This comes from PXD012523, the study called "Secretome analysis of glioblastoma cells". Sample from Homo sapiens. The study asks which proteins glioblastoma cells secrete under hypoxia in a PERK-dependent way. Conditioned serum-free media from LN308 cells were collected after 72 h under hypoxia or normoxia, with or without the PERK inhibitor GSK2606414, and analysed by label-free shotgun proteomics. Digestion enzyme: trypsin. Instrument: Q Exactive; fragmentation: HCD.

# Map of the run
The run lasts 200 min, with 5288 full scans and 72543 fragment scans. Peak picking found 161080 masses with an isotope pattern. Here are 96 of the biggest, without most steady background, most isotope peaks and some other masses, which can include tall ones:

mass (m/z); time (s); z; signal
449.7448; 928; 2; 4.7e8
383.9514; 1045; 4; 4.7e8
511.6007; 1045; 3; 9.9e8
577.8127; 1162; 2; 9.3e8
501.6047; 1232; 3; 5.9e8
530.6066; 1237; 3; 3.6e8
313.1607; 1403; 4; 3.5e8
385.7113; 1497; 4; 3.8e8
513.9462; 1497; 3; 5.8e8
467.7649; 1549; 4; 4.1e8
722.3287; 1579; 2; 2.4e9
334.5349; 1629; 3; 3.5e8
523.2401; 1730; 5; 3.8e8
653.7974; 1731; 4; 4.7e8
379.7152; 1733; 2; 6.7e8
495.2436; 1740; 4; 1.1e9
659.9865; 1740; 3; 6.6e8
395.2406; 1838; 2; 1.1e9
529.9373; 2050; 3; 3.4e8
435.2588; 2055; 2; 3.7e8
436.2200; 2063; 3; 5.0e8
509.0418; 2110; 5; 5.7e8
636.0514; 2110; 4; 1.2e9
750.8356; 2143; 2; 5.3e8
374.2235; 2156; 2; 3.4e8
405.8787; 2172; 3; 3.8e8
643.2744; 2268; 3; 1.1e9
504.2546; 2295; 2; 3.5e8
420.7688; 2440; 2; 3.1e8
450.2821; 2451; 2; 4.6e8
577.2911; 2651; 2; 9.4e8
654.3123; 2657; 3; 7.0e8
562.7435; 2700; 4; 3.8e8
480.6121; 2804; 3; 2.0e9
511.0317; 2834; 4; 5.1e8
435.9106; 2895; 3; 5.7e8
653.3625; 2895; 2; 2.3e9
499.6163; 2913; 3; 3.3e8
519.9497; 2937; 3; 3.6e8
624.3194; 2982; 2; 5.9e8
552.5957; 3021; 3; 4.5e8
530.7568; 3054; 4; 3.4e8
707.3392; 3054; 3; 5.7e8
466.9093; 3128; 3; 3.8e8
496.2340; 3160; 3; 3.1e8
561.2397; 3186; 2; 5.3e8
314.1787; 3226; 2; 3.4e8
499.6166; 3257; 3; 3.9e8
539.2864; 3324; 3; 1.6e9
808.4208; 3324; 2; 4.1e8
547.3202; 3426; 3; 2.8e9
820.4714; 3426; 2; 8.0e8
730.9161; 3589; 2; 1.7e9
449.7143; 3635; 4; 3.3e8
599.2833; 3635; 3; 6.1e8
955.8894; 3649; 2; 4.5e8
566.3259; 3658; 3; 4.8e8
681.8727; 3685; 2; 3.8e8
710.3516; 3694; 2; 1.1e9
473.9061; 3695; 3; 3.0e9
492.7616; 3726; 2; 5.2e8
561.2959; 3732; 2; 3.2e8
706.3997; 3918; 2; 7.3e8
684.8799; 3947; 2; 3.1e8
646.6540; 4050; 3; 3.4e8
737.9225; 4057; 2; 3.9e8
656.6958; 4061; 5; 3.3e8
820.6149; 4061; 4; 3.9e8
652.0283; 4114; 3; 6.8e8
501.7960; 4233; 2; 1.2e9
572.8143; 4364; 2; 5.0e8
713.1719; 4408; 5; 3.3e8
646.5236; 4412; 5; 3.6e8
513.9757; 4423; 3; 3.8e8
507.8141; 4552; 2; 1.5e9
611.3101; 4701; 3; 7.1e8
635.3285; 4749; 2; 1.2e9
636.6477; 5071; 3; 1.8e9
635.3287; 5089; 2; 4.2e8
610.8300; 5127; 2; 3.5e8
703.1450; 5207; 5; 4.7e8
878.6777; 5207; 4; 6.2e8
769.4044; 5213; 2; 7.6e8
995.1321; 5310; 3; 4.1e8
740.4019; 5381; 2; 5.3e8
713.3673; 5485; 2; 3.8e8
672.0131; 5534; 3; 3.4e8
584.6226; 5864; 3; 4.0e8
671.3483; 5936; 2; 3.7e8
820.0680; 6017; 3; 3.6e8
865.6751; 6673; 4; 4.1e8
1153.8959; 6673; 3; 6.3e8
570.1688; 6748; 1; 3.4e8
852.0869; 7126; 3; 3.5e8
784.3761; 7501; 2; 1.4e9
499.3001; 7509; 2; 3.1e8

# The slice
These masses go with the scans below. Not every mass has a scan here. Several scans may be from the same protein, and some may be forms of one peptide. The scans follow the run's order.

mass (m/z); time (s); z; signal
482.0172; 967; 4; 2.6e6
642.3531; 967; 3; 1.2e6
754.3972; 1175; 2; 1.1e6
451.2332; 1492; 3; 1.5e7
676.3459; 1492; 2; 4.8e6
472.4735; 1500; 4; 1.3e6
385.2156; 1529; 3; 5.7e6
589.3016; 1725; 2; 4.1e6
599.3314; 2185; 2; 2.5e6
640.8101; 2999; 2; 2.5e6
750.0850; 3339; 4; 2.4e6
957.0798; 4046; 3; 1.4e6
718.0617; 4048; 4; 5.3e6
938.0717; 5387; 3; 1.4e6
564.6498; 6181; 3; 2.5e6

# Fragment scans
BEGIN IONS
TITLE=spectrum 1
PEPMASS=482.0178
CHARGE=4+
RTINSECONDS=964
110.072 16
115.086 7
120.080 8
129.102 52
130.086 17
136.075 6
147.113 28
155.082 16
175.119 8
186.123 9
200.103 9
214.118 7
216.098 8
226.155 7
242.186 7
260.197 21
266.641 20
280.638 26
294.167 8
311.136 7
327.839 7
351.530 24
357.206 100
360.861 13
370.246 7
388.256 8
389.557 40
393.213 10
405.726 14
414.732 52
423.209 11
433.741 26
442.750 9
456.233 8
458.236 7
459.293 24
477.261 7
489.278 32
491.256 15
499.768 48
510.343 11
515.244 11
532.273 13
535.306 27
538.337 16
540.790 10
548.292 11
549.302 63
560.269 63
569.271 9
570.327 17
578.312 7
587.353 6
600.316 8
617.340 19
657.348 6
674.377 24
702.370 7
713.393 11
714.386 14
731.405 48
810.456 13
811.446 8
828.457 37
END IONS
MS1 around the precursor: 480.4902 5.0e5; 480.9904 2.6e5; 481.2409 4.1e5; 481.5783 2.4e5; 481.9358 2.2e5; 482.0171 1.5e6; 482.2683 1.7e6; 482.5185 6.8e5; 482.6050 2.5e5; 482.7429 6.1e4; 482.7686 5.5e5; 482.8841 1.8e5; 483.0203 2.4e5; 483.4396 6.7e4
Peak labels: 560.269 [b4+]; 549.302 [b9++]; 414.732 [y8++]; 129.102 [y1-H2O+]; 499.768 [b8++]; 731.405 [y7+]; 828.457 [y8+]; 147.113 [y1+]; 433.741 [b7-H2O++]; 280.638 [b4++]; 459.293 [y4+]; 674.377 [y6+]; 260.197 [y2+]; 617.340 [b11-H2O++]; 130.086 [y1-NH3+]; 570.327 [y5-NH3+]; 110.072 [Imm-H]; 155.082 [internal PG]; 538.337 [internal PKVNV]; 491.256 [b8-NH3++]; 405.726 [y8-H2O++]; 532.273 [a4+]; 713.393 [y7-H2O+]; 423.209 [b3+]; 393.213 [b6++]; 540.790 [b9-NH3++]; 200.103 [internal QA]; 442.750 [b7++]; 186.123 [internal VN-CO]; 569.271 [internal PGSQAQ]; 388.256 [y3+]; 216.098 [internal SQ]; 294.167 [b2+]; 370.246 [y3-H2O+]; 214.118 [internal VN]; 226.155 [internal PK]; 242.186 [y2-H2O+]; 587.353 [y5+]
Top candidate: HREHPKVNVPGSQAQLK (0.99)

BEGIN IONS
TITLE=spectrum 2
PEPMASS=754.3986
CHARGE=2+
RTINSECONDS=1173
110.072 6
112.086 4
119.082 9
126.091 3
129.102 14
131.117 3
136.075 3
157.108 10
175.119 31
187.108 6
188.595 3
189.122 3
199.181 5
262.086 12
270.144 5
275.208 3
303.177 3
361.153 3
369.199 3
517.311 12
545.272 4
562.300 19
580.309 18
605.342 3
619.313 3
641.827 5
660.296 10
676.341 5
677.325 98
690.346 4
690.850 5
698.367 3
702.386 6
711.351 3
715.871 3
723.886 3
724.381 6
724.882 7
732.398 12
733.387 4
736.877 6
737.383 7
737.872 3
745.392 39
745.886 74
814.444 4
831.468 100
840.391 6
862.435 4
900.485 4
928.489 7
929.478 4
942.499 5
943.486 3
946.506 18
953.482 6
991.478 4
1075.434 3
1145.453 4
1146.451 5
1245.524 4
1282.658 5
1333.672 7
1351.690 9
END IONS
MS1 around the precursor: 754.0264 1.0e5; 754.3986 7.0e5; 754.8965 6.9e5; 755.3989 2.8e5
Peak labels: 745.886 [prec-NH3++]; 745.392 [prec-H2O++]; 562.300 [b4+]; 946.506 [y8+]; 129.102 [y1-H2O+]; 1351.690 [y11+]; 1333.672 [y11-H2O+]; 928.489 [y8-H2O+]; 676.341 [y11++]; 929.478 [y8-NH3+]; 545.272 [b4-NH3+]; 112.086 [Imm-R-NH3]; 136.075 [Imm-Y]
Top candidate: RYLESLGEEQRK (0.60)

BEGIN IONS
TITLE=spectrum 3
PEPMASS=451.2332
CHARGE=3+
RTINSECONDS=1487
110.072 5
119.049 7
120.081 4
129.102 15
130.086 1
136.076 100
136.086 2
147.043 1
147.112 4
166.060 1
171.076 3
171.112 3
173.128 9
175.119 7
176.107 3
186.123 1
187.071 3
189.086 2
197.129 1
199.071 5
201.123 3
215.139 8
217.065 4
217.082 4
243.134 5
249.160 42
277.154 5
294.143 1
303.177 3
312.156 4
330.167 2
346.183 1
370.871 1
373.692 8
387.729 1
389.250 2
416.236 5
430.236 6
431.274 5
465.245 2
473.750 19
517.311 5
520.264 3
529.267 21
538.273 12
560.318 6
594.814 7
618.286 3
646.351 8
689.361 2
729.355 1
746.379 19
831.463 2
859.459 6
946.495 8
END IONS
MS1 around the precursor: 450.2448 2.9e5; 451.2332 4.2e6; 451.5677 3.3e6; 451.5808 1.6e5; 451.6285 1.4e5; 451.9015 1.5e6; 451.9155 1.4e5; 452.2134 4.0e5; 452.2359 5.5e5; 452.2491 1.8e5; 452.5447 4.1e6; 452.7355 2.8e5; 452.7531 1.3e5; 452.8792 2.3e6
Peak labels: 136.076 [Imm-Y]; 249.160 [a2+]; 529.267 [y9-H2O++]; 746.379 [y6+]; 473.750 [y8++]; 129.102 [y1-H2O+]; 538.273 [y9++]; 173.128 [internal SL-CO]; 946.495 [y8+]; 215.139 [internal LE-CO]; 373.692 [y6++]; 594.814 [y10++]; 430.236 [y7++]; 560.318 [y4+]; 859.459 [y7+]; 199.071 [internal ES-H2O]; 277.154 [b2+]; 243.134 [internal LE]; 431.274 [y3+]; 312.156 [internal LES-H2O]; 217.082 [internal ES]; 147.112 [y1+]; 201.123 [internal SL]; 171.112 [internal LG]; 187.071 [internal GE]; 330.167 [internal LES]; 689.361 [y5+]; 465.245 [y8-NH3++]; 189.086 [internal ES-CO]; 130.086 [y1-NH3+]; 729.355 [y6-NH3+]
Top candidate: YLESLGEEQRK (0.99)

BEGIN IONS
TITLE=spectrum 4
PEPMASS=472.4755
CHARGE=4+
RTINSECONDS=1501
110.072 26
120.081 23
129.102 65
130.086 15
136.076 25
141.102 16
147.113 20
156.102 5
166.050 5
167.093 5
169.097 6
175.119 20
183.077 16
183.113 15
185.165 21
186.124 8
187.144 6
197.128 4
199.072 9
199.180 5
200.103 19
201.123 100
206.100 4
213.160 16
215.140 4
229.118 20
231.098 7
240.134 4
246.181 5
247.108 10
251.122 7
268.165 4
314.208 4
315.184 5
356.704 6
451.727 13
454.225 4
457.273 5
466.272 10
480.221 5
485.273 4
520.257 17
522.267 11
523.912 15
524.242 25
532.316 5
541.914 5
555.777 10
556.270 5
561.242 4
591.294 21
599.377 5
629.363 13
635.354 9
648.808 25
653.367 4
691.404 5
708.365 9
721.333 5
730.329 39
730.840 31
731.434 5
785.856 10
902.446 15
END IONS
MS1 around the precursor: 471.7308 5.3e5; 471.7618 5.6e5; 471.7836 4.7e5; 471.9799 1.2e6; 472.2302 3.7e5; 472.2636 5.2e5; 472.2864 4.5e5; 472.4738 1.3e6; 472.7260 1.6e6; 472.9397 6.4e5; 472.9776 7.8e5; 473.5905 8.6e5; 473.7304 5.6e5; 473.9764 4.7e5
Peak labels: 201.123 [a2+]; 110.072 [Imm-H]; 648.808 [y10++]; 136.076 [Imm-Y]; 120.081 [Imm-F]; 591.294 [y9++]; 175.119 [y1+]; 229.118 [b2+]; 200.103 [internal AQ]; 520.257 [y7++]; 902.446 [y6+]; 451.727 [y6++]; 785.856 [y12-NH3++]; 555.777 [y8++]; 708.365 [y5+]; 721.333 [y11-H2O++]
Top candidate: DLAQYDAAHH(cam)EEFKR (0.70)

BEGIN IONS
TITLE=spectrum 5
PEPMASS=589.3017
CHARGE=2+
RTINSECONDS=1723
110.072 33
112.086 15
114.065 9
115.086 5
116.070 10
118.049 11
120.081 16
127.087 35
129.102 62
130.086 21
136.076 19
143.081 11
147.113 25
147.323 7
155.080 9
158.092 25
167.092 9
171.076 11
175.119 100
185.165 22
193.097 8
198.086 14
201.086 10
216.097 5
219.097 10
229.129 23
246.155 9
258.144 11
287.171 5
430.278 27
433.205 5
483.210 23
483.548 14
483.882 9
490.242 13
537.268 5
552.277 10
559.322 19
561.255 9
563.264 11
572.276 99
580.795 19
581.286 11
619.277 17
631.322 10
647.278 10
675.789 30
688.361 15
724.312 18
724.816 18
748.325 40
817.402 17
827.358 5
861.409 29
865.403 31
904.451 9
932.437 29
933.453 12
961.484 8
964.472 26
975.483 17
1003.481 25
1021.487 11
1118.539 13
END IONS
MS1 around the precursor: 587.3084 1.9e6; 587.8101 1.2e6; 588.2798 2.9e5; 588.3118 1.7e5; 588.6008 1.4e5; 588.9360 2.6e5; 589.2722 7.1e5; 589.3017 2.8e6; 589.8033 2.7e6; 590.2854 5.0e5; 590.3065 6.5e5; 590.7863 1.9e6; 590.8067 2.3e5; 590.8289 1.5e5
Peak labels: 175.119 [y1+]; 748.325 [b5+]; 861.409 [b6+]; 932.437 [b7+]; 430.278 [y4+]; 964.472 [y8+]; 1003.481 [b8+]; 158.092 [y1-NH3+]; 229.129 [y2-NH3+]; 559.322 [y5+]; 580.795 [prec-NH3++]; 817.402 [y7+]; 975.483 [a8+]; 619.277 [b4+]; 120.081 [Imm-F]; 688.361 [y6+]; 112.086 [Imm-R-NH3]; 490.242 [b3+]; 246.155 [y2+]; 904.451 [a7+]
Top candidate: (cam)-RFEEELAAR (0.65)

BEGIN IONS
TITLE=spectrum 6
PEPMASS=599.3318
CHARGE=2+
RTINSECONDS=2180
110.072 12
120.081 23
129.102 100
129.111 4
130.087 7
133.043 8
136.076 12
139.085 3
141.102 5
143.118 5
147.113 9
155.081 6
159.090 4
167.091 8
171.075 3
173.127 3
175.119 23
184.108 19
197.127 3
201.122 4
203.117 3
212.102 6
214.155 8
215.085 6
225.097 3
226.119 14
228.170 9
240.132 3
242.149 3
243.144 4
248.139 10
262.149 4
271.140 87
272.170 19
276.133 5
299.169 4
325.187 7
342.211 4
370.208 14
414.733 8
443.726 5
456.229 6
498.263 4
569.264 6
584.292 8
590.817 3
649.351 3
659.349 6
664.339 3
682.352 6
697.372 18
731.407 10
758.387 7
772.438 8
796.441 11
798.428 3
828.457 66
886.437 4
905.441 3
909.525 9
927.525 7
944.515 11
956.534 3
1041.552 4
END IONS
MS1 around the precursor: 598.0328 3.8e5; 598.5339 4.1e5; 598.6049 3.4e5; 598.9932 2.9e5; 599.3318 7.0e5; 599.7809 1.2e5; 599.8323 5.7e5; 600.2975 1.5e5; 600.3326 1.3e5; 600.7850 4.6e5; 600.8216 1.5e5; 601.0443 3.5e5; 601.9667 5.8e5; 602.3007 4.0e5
Compared with scan 1, this peptide measures about 727.39 Da lighter. The peaks in common include that scan's y1+, y7+, y8+ and y8++.
Peak labels: 129.102 [a1+]; 271.140 [b2+]; 828.457 [y8+]; 370.208 [b3+]; 731.407 [y7+]; 147.113 [y1+]; 214.155 [internal QL-CO]; 414.733 [y8++]; 927.525 [y9+]; 130.087 [y1-NH3+]; 155.081 [internal PG]; 569.264 [internal PGSQAQ]; 342.211 [a3+]; 243.144 [a2+]; 197.127 [internal VP]; 242.149 [internal QL]; 590.817 [prec-NH3++]
Top candidate: (cam)-VNVPGSQAQLK (0.70)

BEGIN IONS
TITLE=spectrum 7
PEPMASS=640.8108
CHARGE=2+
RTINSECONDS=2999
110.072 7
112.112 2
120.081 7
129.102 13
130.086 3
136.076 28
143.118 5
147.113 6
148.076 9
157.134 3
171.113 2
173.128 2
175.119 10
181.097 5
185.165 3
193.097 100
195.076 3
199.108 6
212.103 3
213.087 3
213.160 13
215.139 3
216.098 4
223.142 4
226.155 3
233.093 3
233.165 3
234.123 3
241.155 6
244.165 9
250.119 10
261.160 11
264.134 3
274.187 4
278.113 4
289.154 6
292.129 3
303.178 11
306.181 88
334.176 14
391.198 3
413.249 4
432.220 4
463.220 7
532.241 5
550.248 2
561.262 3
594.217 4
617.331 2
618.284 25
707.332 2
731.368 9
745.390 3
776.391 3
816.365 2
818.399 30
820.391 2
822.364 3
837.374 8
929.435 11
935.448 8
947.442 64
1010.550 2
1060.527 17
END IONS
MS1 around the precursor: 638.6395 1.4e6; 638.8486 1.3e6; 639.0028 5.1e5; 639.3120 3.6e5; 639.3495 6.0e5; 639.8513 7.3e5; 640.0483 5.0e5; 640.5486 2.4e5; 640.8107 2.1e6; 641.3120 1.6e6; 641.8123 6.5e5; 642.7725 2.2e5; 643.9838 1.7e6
Peak labels: 193.097 [a1+]; 306.181 [a2+]; 947.442 [y8+]; 818.399 [y7+]; 136.076 [Imm-Y]; 618.284 [y5+]; 1060.527 [y9+]; 334.176 [b2+]; 929.435 [y8-H2O+]; 303.178 [y2+]; 175.119 [y1+]; 731.368 [y6+]; 463.220 [b3+]; 143.118 [internal LG-CO]; 532.241 [b4-H2O+]; 432.220 [y3+]; 561.262 [y4+]; 171.113 [internal LG]; 550.248 [b4+]
Top candidate: (cam)-YLESLGEEQR (0.85)

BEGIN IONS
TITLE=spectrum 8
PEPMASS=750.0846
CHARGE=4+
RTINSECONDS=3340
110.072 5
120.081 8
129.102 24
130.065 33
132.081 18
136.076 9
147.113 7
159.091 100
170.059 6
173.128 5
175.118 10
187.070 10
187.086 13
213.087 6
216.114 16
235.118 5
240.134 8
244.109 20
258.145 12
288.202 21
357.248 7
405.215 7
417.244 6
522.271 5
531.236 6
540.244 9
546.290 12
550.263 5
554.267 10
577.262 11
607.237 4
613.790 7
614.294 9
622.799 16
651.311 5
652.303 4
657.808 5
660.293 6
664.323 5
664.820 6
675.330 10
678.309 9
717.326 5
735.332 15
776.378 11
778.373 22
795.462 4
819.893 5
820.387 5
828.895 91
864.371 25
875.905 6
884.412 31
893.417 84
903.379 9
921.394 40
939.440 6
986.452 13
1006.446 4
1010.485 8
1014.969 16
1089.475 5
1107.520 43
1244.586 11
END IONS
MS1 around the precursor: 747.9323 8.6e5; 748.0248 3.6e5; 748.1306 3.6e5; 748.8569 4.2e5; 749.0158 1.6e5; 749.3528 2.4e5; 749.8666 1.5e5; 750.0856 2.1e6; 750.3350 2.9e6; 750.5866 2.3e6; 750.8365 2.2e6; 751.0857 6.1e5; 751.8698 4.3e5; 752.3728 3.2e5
Peak labels: none
Top candidate: unidentified

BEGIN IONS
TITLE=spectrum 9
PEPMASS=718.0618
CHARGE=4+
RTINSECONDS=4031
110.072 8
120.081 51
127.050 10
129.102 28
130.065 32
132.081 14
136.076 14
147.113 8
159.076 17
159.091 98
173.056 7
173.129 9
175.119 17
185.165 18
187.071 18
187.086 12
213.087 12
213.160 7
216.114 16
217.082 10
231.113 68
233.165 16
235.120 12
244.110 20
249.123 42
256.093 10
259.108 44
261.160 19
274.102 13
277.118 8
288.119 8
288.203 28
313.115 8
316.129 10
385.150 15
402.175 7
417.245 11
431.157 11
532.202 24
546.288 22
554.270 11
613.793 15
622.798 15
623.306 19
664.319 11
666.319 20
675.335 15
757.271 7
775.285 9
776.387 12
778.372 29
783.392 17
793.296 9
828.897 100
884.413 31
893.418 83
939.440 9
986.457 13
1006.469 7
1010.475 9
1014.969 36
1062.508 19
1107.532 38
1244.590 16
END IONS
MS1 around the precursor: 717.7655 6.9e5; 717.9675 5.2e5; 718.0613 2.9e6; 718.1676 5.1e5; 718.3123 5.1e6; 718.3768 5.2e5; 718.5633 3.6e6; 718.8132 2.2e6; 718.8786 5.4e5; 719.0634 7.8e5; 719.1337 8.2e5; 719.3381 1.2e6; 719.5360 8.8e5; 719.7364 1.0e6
Peak labels: 159.091 [Imm-W]; 120.081 [Imm-F]; 259.108 [b2-H2O+]; 249.123 [a2+]; 1107.532 [y9+]; 288.203 [y2+]; 532.202 [b5-H2O+]; 546.288 [y4+]; 244.110 [internal GW]; 175.119 [y1+]; 159.076 [internal TG]; 1244.590 [y10+]; 216.114 [internal GW-CO]; 613.793 [y10-H2O++]; 622.798 [y10++]; 675.335 [y5+]; 136.076 [Imm-Y]; 274.102 [internal GDT]; 235.120 [internal HP]; 417.245 [y3+]; 431.157 [b4-H2O+]; 554.270 [y9++]; 217.082 [internal DT]; 256.093 [internal GDT-H2O]; 316.129 [b3-H2O+]; 939.440 [y7+]; 775.285 [b7-H2O+]; 1010.475 [y8+]; 793.296 [b7+]; 110.072 [Imm-H]; 277.118 [b2+]; 173.056 [internal GD]
Top candidate: EFGDTGE(cam)GWETVEMHPAYTEEELR (0.15); EFGDTGEGWETVEM(cam)HPAYTEEELR (0.15); EFGDTGEGWE(cam)TVEMHPAYTEEELR (0.10); EFGDTGEGWETVE(cam)MHPAYTEEELR (0.10)
The site of the modification is ambiguous.

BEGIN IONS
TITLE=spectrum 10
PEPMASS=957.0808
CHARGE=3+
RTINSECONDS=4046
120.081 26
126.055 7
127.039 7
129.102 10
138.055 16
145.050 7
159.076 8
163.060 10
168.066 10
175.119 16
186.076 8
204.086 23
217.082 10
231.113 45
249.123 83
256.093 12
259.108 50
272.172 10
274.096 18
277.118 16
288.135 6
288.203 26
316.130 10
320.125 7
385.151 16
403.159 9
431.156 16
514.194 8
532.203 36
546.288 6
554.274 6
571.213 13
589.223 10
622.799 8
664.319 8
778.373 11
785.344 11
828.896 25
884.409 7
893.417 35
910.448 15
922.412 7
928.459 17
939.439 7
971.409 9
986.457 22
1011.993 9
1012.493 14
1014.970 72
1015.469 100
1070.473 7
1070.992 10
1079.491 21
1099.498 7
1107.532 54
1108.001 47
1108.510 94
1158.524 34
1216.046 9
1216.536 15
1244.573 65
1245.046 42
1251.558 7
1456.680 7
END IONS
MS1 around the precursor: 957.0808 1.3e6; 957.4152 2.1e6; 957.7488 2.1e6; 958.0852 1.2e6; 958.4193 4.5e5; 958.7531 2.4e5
Peak labels: none
Top candidate: no reliable match

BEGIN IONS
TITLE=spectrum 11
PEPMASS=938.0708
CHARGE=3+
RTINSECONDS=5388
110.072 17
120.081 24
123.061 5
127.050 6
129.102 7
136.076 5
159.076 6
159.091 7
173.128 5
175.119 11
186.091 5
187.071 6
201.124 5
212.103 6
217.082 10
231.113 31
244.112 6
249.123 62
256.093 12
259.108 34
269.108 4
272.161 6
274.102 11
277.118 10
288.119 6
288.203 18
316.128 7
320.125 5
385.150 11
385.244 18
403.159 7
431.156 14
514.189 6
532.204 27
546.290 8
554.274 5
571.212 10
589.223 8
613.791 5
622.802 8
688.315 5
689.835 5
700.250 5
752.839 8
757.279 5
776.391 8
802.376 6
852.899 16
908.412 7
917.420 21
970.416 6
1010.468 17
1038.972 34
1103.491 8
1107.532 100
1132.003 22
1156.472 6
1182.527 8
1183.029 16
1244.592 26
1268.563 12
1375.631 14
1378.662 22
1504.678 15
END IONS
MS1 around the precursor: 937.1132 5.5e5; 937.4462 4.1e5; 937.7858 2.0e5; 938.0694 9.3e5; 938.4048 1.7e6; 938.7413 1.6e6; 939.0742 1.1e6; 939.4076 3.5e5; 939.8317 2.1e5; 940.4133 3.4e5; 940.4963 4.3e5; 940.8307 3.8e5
Peak labels: 1107.532 [y9+]; 249.123 [a2+]; 259.108 [b2-H2O+]; 1038.972 [y17++]; 532.204 [b5-H2O+]; 1244.592 [y10+]; 120.081 [Imm-F]; 1132.003 [y19++]; 917.420 [y15++]; 288.203 [y2+]; 110.072 [Imm-H]; 1183.029 [y20++ 13C]; 852.899 [y14++]; 1504.678 [y12+]; 1375.631 [y11+]; 431.156 [b4-H2O+]; 256.093 [internal GDT-H2O]; 175.119 [y1+]; 274.102 [internal GDT]; 277.118 [b2+]; 217.082 [internal DT]; 622.802 [y10++]; 589.223 [b6-H2O+]; 1182.527 [y20++]; 546.290 [y4+]; 1103.491 [y18++]; 752.839 [y12++]; 159.091 [Imm-W]; 908.412 [y15-H2O++]; 316.128 [b3-H2O+]; 288.119 [internal TGE]; 802.376 [y13++]; 159.076 [internal TG]; 187.071 [internal GE]; 320.125 [internal FGD]; 554.274 [y9++]; 201.124 [internal TV]; 613.791 [y10-H2O++]; 688.315 [y11++]; 173.128 [internal TV-CO]; 136.076 [Imm-Y]; 269.108 [internal MH]
Top candidate: EFGDTGEGWETVEMHPAYTEEELR (0.99)

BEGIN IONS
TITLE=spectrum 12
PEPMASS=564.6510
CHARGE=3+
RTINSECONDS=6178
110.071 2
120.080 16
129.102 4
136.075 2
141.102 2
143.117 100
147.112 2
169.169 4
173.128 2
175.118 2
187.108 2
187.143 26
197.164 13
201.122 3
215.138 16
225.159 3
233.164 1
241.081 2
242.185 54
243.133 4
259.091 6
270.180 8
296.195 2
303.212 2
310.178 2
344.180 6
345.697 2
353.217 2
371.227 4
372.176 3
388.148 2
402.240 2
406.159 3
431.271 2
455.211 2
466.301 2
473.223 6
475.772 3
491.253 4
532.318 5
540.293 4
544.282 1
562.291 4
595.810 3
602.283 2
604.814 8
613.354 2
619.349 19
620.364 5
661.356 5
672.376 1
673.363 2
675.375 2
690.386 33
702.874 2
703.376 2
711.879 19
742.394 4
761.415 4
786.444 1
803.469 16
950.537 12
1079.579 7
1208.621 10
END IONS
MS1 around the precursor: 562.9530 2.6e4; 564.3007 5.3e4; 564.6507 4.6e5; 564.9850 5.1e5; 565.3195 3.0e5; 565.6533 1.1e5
Peak labels: 143.117 [a1+]; 242.185 [a2+]; 690.386 [y6+]; 187.143 [internal TL-CO]; 619.349 [y5+]; 711.879 [y12++]; 120.080 [Imm-F]; 803.469 [y7+]; 215.138 [internal TL]; 950.537 [y8+]; 1208.621 [y10+]; 604.814 [y10++]; 270.180 [b2+]; 1079.579 [y9+]; 259.091 [internal EE]; 473.223 [internal TLEE]; 344.180 [internal TLE]; 661.356 [y11++]; 532.318 [y4+]; 761.415 [y13++]; 129.102 [y1-H2O+]; 371.227 [b3+]; 742.394 [b6+]; 540.293 [y9++]; 243.133 [internal LE]; 406.159 [internal EEF]; 372.176 [internal LEE]; 595.810 [y10-H2O++]; 201.122 [internal VT]; 475.772 [y8++]; 431.271 [y3+]; 353.217 [b3-H2O+]; 345.697 [y6++]; 673.363 [y6-NH3+]; 466.301 [b4-H2O+]; 613.354 [b5+]; 303.212 [y2+]; 402.240 [y7++]; 703.376 [y12-H2O++ 13C]; 147.112 [y1+]; 388.148 [internal EEF-H2O]; 702.874 [y12-H2O++]; 173.128 [internal VT-CO]; 310.178 [y5++]; 241.081 [internal EE-H2O]; 672.376 [y6-H2O+]; 786.444 [y7-NH3+]
Top candidate: (cam)-LVTLEEFLASTQRK (0.90)

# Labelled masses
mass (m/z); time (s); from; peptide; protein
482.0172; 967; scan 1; HREHPKVNVPGSQAQLK; NUCB1
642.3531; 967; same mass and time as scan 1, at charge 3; HREHPKVNVPGSQAQLK; NUCB1
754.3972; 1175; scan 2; RYLESLGEEQRK (uncertain); NUCB1, if the peptide is right
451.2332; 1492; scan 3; YLESLGEEQRK; NUCB1
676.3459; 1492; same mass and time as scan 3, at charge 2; YLESLGEEQRK; NUCB1
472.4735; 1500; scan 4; DLAQYDAAHH(cam)EEFKR (uncertain); NUCB1, if the peptide is right
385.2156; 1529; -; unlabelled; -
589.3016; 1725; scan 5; (cam)-RFEEELAAR (uncertain); NUCB1, if the peptide is right
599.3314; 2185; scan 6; (cam)-VNVPGSQAQLK (uncertain); NUCB1, if the peptide is right
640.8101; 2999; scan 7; (cam)-YLESLGEEQR; NUCB1
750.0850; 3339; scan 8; unlabelled; -
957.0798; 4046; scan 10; unlabelled; -
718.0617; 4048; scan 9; EFGDTGE(cam)GWETVEMHPAYTEEELR (only a guess); NUCB1, if the peptide is right
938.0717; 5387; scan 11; EFGDTGEGWETVEMHPAYTEEELR; NUCB1
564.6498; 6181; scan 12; (cam)-LVTLEEFLASTQRK; NUCB1

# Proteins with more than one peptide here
- Scans 1, 3, 7, 11 and 12: 5 peptides of Nucleobindin-1 (NUCB1, Q02818). These scans cover residues 190-200, 213-229 and 311-348 of its 461 residues. Scans 2, 4, 5, 6 and 9 may belong here too.